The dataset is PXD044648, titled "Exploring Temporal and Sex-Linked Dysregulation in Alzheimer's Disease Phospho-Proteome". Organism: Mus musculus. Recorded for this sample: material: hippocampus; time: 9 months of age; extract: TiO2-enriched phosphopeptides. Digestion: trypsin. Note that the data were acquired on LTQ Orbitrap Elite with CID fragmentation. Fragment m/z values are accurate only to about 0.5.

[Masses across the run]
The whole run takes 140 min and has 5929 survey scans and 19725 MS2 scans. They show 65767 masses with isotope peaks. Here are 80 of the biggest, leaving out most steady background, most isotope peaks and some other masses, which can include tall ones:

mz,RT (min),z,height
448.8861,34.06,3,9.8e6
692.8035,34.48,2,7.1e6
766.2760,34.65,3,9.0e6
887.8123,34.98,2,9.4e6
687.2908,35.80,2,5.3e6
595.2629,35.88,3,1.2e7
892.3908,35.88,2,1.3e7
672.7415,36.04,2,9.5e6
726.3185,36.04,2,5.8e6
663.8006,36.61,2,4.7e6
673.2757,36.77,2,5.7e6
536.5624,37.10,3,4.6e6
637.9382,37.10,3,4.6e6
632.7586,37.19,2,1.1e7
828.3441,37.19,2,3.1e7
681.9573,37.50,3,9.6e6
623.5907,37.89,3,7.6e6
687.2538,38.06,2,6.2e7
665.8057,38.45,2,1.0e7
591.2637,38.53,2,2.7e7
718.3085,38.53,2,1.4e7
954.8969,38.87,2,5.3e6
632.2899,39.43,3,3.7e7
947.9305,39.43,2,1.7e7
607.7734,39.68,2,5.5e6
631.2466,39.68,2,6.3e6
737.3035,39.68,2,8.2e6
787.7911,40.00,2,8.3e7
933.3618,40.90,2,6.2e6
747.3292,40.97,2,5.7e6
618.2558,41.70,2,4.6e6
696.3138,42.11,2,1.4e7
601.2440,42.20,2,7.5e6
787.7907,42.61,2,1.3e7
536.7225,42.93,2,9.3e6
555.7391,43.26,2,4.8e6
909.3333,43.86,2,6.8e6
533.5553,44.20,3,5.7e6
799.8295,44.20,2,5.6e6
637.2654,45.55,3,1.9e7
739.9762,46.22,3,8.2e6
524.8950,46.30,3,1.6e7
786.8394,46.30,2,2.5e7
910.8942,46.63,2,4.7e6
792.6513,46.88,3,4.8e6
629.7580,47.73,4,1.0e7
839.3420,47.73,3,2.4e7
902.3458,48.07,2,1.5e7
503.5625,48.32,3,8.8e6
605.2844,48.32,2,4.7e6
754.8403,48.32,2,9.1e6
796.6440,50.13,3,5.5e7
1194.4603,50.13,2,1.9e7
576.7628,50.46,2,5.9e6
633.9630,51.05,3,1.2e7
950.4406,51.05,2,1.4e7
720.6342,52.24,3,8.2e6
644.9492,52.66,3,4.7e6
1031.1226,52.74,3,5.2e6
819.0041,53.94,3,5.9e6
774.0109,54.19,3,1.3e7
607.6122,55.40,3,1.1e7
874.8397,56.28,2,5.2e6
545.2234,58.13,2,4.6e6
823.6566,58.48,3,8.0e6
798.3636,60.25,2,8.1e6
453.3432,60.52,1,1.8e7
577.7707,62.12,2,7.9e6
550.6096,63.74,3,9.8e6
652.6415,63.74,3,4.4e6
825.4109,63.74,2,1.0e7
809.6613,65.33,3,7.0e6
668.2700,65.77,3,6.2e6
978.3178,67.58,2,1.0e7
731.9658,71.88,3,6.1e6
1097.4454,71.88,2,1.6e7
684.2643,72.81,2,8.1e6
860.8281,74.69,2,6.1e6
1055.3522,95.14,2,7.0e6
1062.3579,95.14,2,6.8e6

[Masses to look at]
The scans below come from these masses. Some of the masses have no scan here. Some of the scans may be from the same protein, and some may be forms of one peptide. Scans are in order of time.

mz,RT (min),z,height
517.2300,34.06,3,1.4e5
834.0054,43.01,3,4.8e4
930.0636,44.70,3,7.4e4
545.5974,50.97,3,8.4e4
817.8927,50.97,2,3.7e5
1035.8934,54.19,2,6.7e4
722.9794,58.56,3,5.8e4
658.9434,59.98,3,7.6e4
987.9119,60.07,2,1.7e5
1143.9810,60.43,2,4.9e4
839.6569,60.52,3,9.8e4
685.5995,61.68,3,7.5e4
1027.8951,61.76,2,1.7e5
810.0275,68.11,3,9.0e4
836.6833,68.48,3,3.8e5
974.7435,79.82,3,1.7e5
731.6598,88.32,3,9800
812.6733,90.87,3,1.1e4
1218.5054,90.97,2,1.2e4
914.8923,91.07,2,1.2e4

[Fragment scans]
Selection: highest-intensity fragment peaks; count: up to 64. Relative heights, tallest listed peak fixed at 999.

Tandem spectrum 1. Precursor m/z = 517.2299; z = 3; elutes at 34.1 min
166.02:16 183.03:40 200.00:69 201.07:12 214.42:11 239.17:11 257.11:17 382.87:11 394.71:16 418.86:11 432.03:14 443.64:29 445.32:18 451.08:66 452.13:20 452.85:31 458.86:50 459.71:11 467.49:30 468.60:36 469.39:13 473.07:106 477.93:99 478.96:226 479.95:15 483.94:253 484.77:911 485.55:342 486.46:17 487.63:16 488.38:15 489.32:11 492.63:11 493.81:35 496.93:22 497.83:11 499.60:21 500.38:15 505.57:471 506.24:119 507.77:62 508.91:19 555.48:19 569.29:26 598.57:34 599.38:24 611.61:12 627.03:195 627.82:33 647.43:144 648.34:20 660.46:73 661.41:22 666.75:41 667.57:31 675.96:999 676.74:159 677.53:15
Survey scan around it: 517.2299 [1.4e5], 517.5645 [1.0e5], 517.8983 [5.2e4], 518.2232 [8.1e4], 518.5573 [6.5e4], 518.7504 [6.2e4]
Call: AQGPSGQEAES[+79.9663]PRR, 95%
Assignments:
b2-NH3 183.03
b2 200.00
y8-H3PO4(2+) 477.93
precursor-H3PO4(3+) 484.77
y9-H3PO4(2+) 506.24
y12-H3PO4(2+) 627.03
y11(2+) 647.43
y12(2+) 675.96

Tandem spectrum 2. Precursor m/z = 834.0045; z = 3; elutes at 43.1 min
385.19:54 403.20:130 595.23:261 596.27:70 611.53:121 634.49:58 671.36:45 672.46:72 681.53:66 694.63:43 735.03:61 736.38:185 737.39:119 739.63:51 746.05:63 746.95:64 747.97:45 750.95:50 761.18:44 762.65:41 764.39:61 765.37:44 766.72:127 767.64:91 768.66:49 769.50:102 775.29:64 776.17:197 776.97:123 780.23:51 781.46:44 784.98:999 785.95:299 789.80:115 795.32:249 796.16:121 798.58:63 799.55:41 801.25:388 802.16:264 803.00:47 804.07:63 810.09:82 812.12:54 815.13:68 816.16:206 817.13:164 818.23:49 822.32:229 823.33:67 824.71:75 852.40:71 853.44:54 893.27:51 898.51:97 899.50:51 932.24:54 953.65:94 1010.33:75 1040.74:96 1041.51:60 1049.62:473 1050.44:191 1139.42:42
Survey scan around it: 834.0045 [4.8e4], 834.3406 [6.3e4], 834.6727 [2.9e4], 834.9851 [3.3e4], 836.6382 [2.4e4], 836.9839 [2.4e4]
Call: TSLTPSSQDDSNQEDDGQPSS[+79.9663]PK, 70%; TSLTPSSQDDSNQEDDGQPS[+79.9663]SPK, 20%
The fragments leave the site open.
Assignments, assuming the first:
b4-H2O 385.19
b4 403.20
y5 595.23
y5 iso1 596.27
y7 780.23
precursor-H3PO4(3+) 801.25
b18(2+) 953.65
y9 1010.33
y19(2+) 1049.62
y10 1139.42

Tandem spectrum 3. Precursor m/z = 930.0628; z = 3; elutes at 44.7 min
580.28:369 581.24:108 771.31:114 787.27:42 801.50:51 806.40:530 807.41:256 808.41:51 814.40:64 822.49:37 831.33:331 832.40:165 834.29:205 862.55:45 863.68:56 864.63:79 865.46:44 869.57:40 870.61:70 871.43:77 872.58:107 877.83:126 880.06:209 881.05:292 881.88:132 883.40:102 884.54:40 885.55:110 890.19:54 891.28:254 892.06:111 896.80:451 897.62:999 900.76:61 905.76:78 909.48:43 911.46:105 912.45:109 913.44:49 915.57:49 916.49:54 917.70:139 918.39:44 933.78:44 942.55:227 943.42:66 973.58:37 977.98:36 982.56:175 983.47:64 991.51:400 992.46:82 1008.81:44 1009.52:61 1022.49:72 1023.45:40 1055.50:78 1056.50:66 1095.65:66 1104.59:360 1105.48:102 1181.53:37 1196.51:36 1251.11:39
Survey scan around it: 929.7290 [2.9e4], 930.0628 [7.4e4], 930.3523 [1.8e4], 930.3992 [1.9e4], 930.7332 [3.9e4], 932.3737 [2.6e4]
Call: SAEPTREPGAEAESGS[+79.9663]ESEPEPGPGPR picked at isotope +1, 45%; SAEPTREPGAEAES[+79.9663]GSESEPEPGPGPR picked at isotope +1, 40%
The fragments leave the site open.
Assignments, assuming the first:
y6 580.28
y6 iso1 581.24
b7 771.31
y8 806.40
y8 iso1 807.41
b17-H3PO4(2+) or y24(3+) 834.29
b18-H3PO4(2+) 877.83
b17(2+) 883.40
y19-H3PO4(2+) 911.46
b19-H3PO4(2+) 942.55
b19-H2O(2+) 982.56
b19(2+) 991.51
y10 1022.49
y10 iso1 1023.45
b21-H3PO4(2+) 1055.50
b21(2+) 1104.59
b12 1196.51

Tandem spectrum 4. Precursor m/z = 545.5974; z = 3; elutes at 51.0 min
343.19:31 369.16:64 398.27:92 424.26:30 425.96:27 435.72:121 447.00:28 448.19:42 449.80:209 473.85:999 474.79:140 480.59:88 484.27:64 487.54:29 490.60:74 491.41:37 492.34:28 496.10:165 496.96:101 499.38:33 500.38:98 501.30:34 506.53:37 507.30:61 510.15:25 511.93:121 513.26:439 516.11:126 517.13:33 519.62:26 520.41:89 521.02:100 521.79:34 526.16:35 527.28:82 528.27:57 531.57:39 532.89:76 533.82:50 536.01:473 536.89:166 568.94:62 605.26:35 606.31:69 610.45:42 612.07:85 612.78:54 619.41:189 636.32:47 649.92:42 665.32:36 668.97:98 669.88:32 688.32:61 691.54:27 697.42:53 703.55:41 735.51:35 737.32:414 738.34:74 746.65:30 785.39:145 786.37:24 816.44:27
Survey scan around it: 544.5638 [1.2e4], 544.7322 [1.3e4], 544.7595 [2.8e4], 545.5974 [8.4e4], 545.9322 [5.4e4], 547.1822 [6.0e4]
Call: AAVGVTGNDITT[+79.9663]PPNK, 98%
Assignments:
b5 398.27
b10(2+) 449.80
b6 499.38
b11(2+) 500.38
precursor-H3PO4(3+) 513.26
y11(2+) 619.41
y5 636.32
y12(2+) 668.97
y6 737.32
y6 iso1 738.34
b9 785.39
b9 iso1 786.37

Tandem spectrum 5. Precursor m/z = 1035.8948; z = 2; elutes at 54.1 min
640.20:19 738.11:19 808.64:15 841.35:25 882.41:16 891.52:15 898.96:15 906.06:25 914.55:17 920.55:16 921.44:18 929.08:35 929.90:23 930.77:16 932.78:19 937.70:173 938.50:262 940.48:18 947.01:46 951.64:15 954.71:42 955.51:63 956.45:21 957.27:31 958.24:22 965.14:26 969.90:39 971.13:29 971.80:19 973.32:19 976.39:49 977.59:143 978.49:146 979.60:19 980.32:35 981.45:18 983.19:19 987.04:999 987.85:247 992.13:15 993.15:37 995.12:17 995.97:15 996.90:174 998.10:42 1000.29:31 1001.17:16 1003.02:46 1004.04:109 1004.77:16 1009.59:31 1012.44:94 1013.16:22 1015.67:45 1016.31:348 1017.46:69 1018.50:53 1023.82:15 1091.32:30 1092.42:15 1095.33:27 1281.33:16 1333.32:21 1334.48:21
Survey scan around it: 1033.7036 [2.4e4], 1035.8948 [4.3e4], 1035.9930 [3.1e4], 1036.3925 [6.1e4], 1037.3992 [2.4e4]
Call: LPM[+15.9949]GSQC[+57.0215]SVDLES[+79.9663]AS[+79.9663]GEK, 90%
Assignments:
y6-H3PO4 640.20
y8-H3PO4 882.41
b9 976.39
y8 980.32
y8 iso1 981.45
precursor-H3PO4(2+) 987.04
b10 1091.32
b10 iso1 1092.42
y9 1095.33

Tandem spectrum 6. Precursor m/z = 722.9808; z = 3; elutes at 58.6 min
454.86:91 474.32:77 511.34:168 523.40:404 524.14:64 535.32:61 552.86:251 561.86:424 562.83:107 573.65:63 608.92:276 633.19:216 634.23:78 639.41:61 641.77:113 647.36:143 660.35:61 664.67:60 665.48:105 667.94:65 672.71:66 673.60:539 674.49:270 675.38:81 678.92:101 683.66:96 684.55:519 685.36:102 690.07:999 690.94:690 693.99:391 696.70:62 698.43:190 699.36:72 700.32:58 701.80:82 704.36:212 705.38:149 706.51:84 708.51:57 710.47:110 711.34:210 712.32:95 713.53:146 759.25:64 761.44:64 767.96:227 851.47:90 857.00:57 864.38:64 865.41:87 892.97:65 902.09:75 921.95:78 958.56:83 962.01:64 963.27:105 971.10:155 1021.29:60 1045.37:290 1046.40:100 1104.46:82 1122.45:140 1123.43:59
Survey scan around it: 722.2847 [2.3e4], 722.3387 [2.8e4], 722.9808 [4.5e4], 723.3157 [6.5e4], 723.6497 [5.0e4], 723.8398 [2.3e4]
Call: DEHGGHQFLTPDEAPS[+79.9663]PPR, 99%
Assignments:
b8(2+) 454.86
y9-H3PO4(2+) 474.32
b9(2+) 511.34
y9(2+) 523.40
y5-H3PO4 535.32
b10-H2O(2+) 552.86
b10(2+) 561.86
y10(2+) 573.65
y5 or b6 633.19
b12(2+) 667.94
y18(3+) 684.55
precursor-H3PO4(3+) 690.07
y6 704.36
y13(2+) or b14(2+) 767.96
y17(2+) 962.01
b9 1021.29
y9 1045.37
y9 iso1 1046.40
b10-H2O 1104.46
b10 1122.45
b10 iso1 1123.43

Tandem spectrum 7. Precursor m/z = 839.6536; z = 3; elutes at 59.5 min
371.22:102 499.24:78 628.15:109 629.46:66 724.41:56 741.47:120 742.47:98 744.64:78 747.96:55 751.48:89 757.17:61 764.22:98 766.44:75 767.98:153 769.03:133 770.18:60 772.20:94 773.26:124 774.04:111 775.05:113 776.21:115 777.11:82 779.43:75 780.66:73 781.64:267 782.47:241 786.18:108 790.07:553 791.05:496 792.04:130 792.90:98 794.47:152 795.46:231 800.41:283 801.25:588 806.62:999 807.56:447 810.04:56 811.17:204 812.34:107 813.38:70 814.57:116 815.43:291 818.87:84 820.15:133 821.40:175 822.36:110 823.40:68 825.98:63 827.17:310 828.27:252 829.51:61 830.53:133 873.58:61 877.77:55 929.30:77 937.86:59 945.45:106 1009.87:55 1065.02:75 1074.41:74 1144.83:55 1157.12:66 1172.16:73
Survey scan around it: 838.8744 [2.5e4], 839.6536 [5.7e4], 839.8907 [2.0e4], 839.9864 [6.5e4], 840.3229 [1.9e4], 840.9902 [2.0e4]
Call: SADC[+57.0215]S[+79.9663]VQTDDEDNADWEQPVR, 50%; S[+79.9663]ADC[+57.0215]SVQTDDEDNADWEQPVR, 35%
The fragments leave the site open.
Assignments, assuming the first:
y3 371.22
y4 499.24
y5 628.15
precursor-H3PO4(3+) 806.62
b7-NH3 811.17
b7-NH3 iso1 812.34
y6 814.57
b16(2+) 945.45
b17(2+) 1009.87
b18-H2O(2+) 1065.02
b20(2+) 1172.16

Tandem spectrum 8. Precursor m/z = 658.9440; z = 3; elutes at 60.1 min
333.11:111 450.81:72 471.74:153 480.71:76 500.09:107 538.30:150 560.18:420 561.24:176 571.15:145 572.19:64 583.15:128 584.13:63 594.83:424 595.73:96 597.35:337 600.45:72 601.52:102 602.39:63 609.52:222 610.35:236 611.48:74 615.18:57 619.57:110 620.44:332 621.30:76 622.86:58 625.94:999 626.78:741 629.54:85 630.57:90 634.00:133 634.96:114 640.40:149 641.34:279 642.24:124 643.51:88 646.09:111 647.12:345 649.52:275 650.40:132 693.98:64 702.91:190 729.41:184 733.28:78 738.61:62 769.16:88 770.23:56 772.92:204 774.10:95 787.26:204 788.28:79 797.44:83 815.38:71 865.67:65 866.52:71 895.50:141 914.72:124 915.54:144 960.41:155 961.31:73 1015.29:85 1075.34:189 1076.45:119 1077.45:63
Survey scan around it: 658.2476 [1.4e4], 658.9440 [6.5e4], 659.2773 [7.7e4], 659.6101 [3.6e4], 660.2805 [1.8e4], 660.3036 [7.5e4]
Call: LPMGSQC[+57.0215]SVDLESAS[+79.9663]GEK, 85%
Assignments:
y3 333.11
y8(2+) 450.81
b9-H2O(2+) 471.74
b9(2+) 480.71
y4 500.09
b10(2+) 538.30
y6-H3PO4 560.18
y6-H3PO4 iso1 561.24
y5 571.15
y5 iso1 572.19
b11(2+) 594.83
y11(2+) 601.52
precursor-H3PO4(3+) 625.94
b13-H2O(2+) 693.98
b13(2+) 702.91
b14-H2O(2+) 729.41
b14(2+) 738.61
y7-H2O 769.16
b15-H3PO4(2+) 772.92
y7 787.26
y7 iso1 788.28
b17(2+) 914.72
b9 960.41
b9 iso1 961.31
y9 1015.29
b10 1075.34
b10 iso1 1076.45

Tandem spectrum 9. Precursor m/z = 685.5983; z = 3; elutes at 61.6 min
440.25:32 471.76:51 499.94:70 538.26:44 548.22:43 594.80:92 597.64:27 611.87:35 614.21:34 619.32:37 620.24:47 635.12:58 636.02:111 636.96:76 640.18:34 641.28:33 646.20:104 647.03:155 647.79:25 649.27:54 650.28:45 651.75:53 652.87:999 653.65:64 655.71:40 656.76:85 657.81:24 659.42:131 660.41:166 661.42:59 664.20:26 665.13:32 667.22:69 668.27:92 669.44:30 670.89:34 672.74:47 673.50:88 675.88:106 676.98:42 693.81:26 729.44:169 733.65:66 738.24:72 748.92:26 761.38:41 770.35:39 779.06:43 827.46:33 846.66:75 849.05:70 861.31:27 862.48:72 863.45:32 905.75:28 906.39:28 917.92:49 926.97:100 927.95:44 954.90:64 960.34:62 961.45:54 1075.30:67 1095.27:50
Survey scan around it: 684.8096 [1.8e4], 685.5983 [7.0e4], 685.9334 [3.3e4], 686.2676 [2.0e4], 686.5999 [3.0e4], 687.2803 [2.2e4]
Compared with scan 8, the neutral mass is about 79.96 Da heavier. Recurring here: scan 8's b9, b10 and b11(2+). Moved by the same mass: scan 8's y9 to 1095.27.
Call: LPMGSQC[+57.0215]SVDLES[+79.9663]AS[+79.9663]GEK, 90%
Assignments:
b11(2+) 594.80
b6 614.21
y6-H3PO4 640.18
precursor-H3PO4(3+) 652.87
b12(2+) 659.42
b14-H3PO4(2+) 729.44
y6 738.24
b8 861.31
b9 960.34
b10 1075.30
y9 1095.27

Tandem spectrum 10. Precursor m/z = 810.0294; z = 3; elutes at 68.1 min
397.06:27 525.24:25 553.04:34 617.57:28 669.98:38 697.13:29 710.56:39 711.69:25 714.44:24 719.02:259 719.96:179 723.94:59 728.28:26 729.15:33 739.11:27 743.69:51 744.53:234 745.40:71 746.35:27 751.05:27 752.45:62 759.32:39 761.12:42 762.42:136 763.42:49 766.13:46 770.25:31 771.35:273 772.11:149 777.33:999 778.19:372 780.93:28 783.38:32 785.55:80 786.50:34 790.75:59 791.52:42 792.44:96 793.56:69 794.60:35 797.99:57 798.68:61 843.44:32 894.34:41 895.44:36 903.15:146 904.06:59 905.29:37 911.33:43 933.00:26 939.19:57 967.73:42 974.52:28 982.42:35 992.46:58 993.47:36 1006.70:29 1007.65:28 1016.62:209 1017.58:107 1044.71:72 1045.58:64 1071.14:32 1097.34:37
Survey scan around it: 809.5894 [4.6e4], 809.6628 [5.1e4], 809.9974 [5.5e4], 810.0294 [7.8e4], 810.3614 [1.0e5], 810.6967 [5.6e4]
Call: S[+79.9663]KTPPSNLSPIEDAS[+79.9663]PTEELR, 50%; SKT[+79.9663]PPSNLSPIEDAS[+79.9663]PTEELR, 45%; SKTPPS[+79.9663]NLSPIEDAS[+79.9663]PTEELR, 5%
The fragments leave the site open.
Assignments, assuming the first:
b11-H3PO4(2+) 553.04
b12-H3PO4(2+) 617.57
y12(2+) 719.02
y6 744.53
y6 iso1 745.40
y13(2+) 762.42
precursor-H3PO4(3+) 777.33
b7 792.44
b9-H2O 974.52
y8 982.42
b9 992.46
b9 iso1 993.47
y18(2+) 1016.62

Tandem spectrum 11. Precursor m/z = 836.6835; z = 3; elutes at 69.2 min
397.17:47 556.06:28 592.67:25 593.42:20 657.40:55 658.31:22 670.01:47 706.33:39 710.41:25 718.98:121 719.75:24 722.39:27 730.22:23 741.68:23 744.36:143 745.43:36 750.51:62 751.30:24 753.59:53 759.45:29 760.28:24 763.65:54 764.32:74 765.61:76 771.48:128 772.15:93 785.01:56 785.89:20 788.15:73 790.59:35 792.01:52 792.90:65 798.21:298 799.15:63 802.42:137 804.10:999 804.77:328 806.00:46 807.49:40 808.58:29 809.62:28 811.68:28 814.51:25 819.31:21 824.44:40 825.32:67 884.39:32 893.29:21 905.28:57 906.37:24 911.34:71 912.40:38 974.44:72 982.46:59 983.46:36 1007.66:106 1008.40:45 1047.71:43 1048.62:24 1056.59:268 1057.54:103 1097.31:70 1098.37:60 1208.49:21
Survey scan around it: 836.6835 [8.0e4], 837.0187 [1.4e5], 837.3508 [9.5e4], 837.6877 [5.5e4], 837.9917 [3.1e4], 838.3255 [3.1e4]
Call: S[+79.9663]KTPPSNLS[+79.9663]PIEDAS[+79.9663]PTEELR, 50%; SKT[+79.9663]PPSNLS[+79.9663]PIEDAS[+79.9663]PTEELR, 35%; SKTPPS[+79.9663]NLS[+79.9663]PIEDAS[+79.9663]PTEELR, 5%
The fragments leave the site open.
Assignments, assuming the first:
b3 397.17
b11-H3PO4(2+) 592.67
b12-H3PO4(2+) 657.40
b12(2+) 706.33
y12(2+) 718.98
y6 744.36
y6 iso1 745.43
b14-H3PO4(2+) 750.51
y13(2+) 802.42
precursor-H3PO4(3+) 804.10
b8-H3PO4 807.49
y8-H3PO4 884.39
y7-H2O 893.29
b8 905.28
b8 iso1 906.37
y7 911.34
y7 iso1 912.40
b9-H3PO4 974.44
y8 982.46
y8 iso1 983.46
y18-H3PO4(2+) or y17(2+) 1007.66
y18(2+) 1056.59
y9 1097.31
y9 iso1 1098.37

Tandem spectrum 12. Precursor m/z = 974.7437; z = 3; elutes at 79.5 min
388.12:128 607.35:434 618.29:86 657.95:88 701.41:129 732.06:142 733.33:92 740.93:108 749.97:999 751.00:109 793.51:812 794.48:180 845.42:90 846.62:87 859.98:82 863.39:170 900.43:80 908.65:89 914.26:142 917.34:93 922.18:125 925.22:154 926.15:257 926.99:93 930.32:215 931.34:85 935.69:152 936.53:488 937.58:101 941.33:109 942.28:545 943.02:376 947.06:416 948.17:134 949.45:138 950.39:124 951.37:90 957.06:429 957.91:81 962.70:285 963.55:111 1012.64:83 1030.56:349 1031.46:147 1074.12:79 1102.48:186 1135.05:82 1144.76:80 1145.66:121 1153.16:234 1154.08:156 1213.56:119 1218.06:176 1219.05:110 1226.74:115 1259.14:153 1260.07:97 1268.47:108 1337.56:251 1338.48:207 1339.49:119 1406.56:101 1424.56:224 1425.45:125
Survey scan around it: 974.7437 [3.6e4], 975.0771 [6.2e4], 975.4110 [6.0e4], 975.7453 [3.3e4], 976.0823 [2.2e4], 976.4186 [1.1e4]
Call: GYSYFTGSS[+79.9663]PPLSPSTPSES[+79.9663]PTFSPGK, 75%; GYSYFTGSS[+79.9663]PPLSPSTPS[+79.9663]ESPTFSPGK, 10%
The fragments leave the site open.
Assignments, assuming the first:
y4 388.12
y11(2+) 607.35
b5 618.29
y12(2+) 657.95
y13(2+) or b6-H2O 701.41
y7 733.33
y14(2+) 749.97
y15(2+) 793.51
b8-H2O 845.42
b8 863.39
y8 900.43
precursor-H3PO4(3+) 942.28
y18(2+) 947.06
y19(2+) 1030.56
y20(2+) 1074.12
y21(2+) 1102.48
b21-H2O(2+) 1135.05
b22-H3PO4(2+) 1145.66
y22(2+) 1153.16
y11 1213.56
y23(2+) 1226.74
b23-H2O(2+) or y24-H3PO4(2+) 1259.14
b12 1337.56
b12 iso1 1338.48
b13-H2O 1406.56
b13 1424.56
b13 iso1 1425.45

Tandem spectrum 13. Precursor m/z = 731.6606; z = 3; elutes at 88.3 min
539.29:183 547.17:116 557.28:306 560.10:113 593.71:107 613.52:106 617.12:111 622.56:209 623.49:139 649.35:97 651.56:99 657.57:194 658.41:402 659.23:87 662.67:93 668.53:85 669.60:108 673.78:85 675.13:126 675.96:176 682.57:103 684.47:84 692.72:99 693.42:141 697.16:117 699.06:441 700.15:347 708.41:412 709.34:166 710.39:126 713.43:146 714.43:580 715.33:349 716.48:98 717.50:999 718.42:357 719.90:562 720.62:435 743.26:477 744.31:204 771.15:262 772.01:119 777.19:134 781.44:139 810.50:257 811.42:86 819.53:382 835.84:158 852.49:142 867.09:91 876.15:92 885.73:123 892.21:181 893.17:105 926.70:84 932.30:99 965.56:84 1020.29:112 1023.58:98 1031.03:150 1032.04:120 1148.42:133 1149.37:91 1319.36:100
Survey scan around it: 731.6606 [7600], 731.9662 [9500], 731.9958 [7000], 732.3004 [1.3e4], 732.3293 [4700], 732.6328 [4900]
Call: SGS[+79.9663]IVELLAGGGSS[+79.9663]C[+57.0215]SPVLSR, 15%; S[+79.9663]GSIVELLAGGGSS[+79.9663]C[+57.0215]SPVLSR, 15%; S[+79.9663]GSIVELLAGGGSSC[+57.0215]S[+79.9663]PVLSR, 15%; SGS[+79.9663]IVELLAGGGSSC[+57.0215]S[+79.9663]PVLSR, 10%
The fragments leave the site open.
Assignments, assuming the first:
y11(2+) 593.71
y12(2+) 622.56
y6 658.41
y6 iso1 659.23
precursor-H3PO4(3+) 699.06
y14(2+) 714.43
y15(2+) 771.15
b8-H3PO4 781.44
y16(2+) or y17-H3PO4(2+) 835.84
b9-H3PO4 852.49
b12-H3PO4 1023.58

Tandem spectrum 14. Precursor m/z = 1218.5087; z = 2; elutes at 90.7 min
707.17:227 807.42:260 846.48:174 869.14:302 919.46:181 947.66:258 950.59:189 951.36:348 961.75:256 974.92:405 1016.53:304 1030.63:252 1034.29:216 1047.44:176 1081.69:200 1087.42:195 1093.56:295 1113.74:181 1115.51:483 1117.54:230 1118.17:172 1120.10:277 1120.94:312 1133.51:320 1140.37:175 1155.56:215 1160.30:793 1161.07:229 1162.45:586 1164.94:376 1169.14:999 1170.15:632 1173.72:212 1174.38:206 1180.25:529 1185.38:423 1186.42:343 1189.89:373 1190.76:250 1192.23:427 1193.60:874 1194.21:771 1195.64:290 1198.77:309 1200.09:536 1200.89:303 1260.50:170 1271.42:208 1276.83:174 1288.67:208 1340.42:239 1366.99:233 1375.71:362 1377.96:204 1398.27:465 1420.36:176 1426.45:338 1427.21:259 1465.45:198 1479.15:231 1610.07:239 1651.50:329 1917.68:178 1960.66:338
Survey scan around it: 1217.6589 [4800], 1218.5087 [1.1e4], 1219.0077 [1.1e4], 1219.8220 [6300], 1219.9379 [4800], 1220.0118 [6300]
Call: [+42.0106]-ASGDDSPIFEDDES[+79.9663]PLYSLEK, 60%; [+42.0106]-ASGDDSPIFEDDESPLY[+79.9663]SLEK, 10%; HQQESDFSGAYS[+79.9663]DADLHRHR, 10%
Assignments, assuming the first:
y16(2+) 974.92
y8 1016.53
y9-H3PO4 1047.44
y10-H3PO4 or y20(2+) 1162.45
precursor-H3PO4(2+) 1169.14
y10 1260.50
y11 1375.71
b13 1420.36
y13 1651.50
b17 1960.66

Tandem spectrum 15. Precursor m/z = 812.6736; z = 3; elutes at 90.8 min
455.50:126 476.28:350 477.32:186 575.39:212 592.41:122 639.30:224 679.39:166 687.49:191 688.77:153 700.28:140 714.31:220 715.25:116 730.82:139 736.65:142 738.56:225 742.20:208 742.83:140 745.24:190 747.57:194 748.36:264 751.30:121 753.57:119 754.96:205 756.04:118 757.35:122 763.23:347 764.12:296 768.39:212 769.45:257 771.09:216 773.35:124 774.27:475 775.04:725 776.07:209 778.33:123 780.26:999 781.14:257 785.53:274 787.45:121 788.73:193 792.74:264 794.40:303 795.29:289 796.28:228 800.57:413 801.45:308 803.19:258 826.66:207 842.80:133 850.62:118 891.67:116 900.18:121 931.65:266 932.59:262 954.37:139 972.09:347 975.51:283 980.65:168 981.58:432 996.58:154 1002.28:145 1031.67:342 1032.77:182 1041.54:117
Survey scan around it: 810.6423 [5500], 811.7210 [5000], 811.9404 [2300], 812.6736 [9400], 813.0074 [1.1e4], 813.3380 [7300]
Call: [+42.0106]-ASGDDSPIFEDDES[+79.9663]PLYSLEK, 80%; [+42.0106]-ASGDDS[+79.9663]PIFEDDESPLYSLEK, 10%
The fragments leave the site open.
Assignments, assuming the first:
y4 476.28
b6 575.39
precursor-H3PO4(3+) 780.26
b8 or b14-H2O(2+) 785.53
b14(2+) 794.40
y13(2+) 826.66
b16-H3PO4(2+) 850.62
y15(2+) 931.65
b17-H2O(2+) 972.09

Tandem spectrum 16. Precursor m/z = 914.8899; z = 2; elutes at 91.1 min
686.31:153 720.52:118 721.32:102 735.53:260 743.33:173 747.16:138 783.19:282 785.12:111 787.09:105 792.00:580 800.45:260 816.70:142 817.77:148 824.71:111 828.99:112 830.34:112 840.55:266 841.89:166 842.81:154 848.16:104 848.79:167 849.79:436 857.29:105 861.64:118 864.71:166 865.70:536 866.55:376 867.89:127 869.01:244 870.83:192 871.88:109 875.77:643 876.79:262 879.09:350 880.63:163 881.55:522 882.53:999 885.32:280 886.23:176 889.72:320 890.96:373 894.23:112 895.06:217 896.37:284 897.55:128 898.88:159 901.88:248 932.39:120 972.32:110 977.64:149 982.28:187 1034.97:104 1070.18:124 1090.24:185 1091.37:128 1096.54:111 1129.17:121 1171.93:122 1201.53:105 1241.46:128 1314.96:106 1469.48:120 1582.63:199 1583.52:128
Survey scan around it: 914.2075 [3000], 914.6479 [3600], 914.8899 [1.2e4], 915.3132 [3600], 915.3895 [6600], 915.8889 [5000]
Call: QLT[+79.9663]VESDESGDDLLDI, 60%; QLTVES[+79.9663]DESGDDLLDI, 25%
The fragments leave the site open.
Assignments, assuming the first:
precursor-H3PO4(2+) 865.70
b8 982.28
b11 1241.46
b13 1469.48
b14 1582.63
b14 iso1 1583.52

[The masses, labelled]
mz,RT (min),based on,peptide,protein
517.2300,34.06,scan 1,AQGPSGQEAES[+79.9663]PRR,Bsn
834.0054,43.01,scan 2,TSLTPSSQDDSNQEDDGQPSS[+79.9663]PK (site uncertain),Rps6kc1
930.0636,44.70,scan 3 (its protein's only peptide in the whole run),SAEPTREPGAEAESGS[+79.9663]ESEPEPGPGPR picked at isotope +1 (site uncertain),Unc119 (rests on one peptide)
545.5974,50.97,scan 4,AAVGVTGNDITT[+79.9663]PPNK,Map4
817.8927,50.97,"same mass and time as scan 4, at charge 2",AAVGVTGNDITT[+79.9663]PPNK,Map4
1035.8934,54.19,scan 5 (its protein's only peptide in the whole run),LPM[+15.9949]GSQC[+57.0215]SVDLES[+79.9663]AS[+79.9663]GEK,Tnc (rests on one peptide)
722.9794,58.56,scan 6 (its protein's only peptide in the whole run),DEHGGHQFLTPDEAPS[+79.9663]PPR,Zdhhc14 (rests on one peptide)
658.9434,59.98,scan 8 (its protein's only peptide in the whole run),LPMGSQC[+57.0215]SVDLESAS[+79.9663]GEK,Tnc (rests on one peptide)
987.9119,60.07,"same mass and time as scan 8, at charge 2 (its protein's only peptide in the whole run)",LPMGSQC[+57.0215]SVDLESAS[+79.9663]GEK,Tnc (rests on one peptide)
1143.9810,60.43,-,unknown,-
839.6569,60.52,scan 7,SADC[+57.0215]S[+79.9663]VQTDDEDNADWEQPVR (site uncertain),Bsn
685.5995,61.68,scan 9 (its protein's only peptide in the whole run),LPMGSQC[+57.0215]SVDLES[+79.9663]AS[+79.9663]GEK,Tnc (rests on one peptide)
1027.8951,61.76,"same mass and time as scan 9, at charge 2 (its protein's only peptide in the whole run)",LPMGSQC[+57.0215]SVDLES[+79.9663]AS[+79.9663]GEK,Tnc (rests on one peptide)
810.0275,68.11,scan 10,S[+79.9663]KTPPSNLSPIEDAS[+79.9663]PTEELR (site uncertain),Bsn
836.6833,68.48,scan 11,S[+79.9663]KTPPSNLS[+79.9663]PIEDAS[+79.9663]PTEELR (site uncertain),Bsn
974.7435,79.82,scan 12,GYSYFTGSS[+79.9663]PPLSPSTPSES[+79.9663]PTFSPGK (site uncertain),Bsn
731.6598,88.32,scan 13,SGS[+79.9663]IVELLAGGGSS[+79.9663]C[+57.0215]SPVLSR (only a guess),"Htt, if the peptide is right"
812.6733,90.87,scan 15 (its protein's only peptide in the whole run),[+42.0106]-ASGDDSPIFEDDES[+79.9663]PLYSLEK (site uncertain),Faim (rests on one peptide)
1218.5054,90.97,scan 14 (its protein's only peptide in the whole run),[+42.0106]-ASGDDSPIFEDDES[+79.9663]PLYSLEK (uncertain),"Faim, if the peptide is right (rests on one peptide)"
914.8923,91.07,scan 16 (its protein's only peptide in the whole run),QLT[+79.9663]VESDESGDDLLDI (site uncertain),Nalcn (rests on one peptide)

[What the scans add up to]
- Scans 1, 7, 10, 11 and 12: 4 peptides of Protein bassoon (Bsn, O88737). These scans cover residues 111-124, 1100-1120, 1474-1500 and 2615-2635 of its 3942 residues.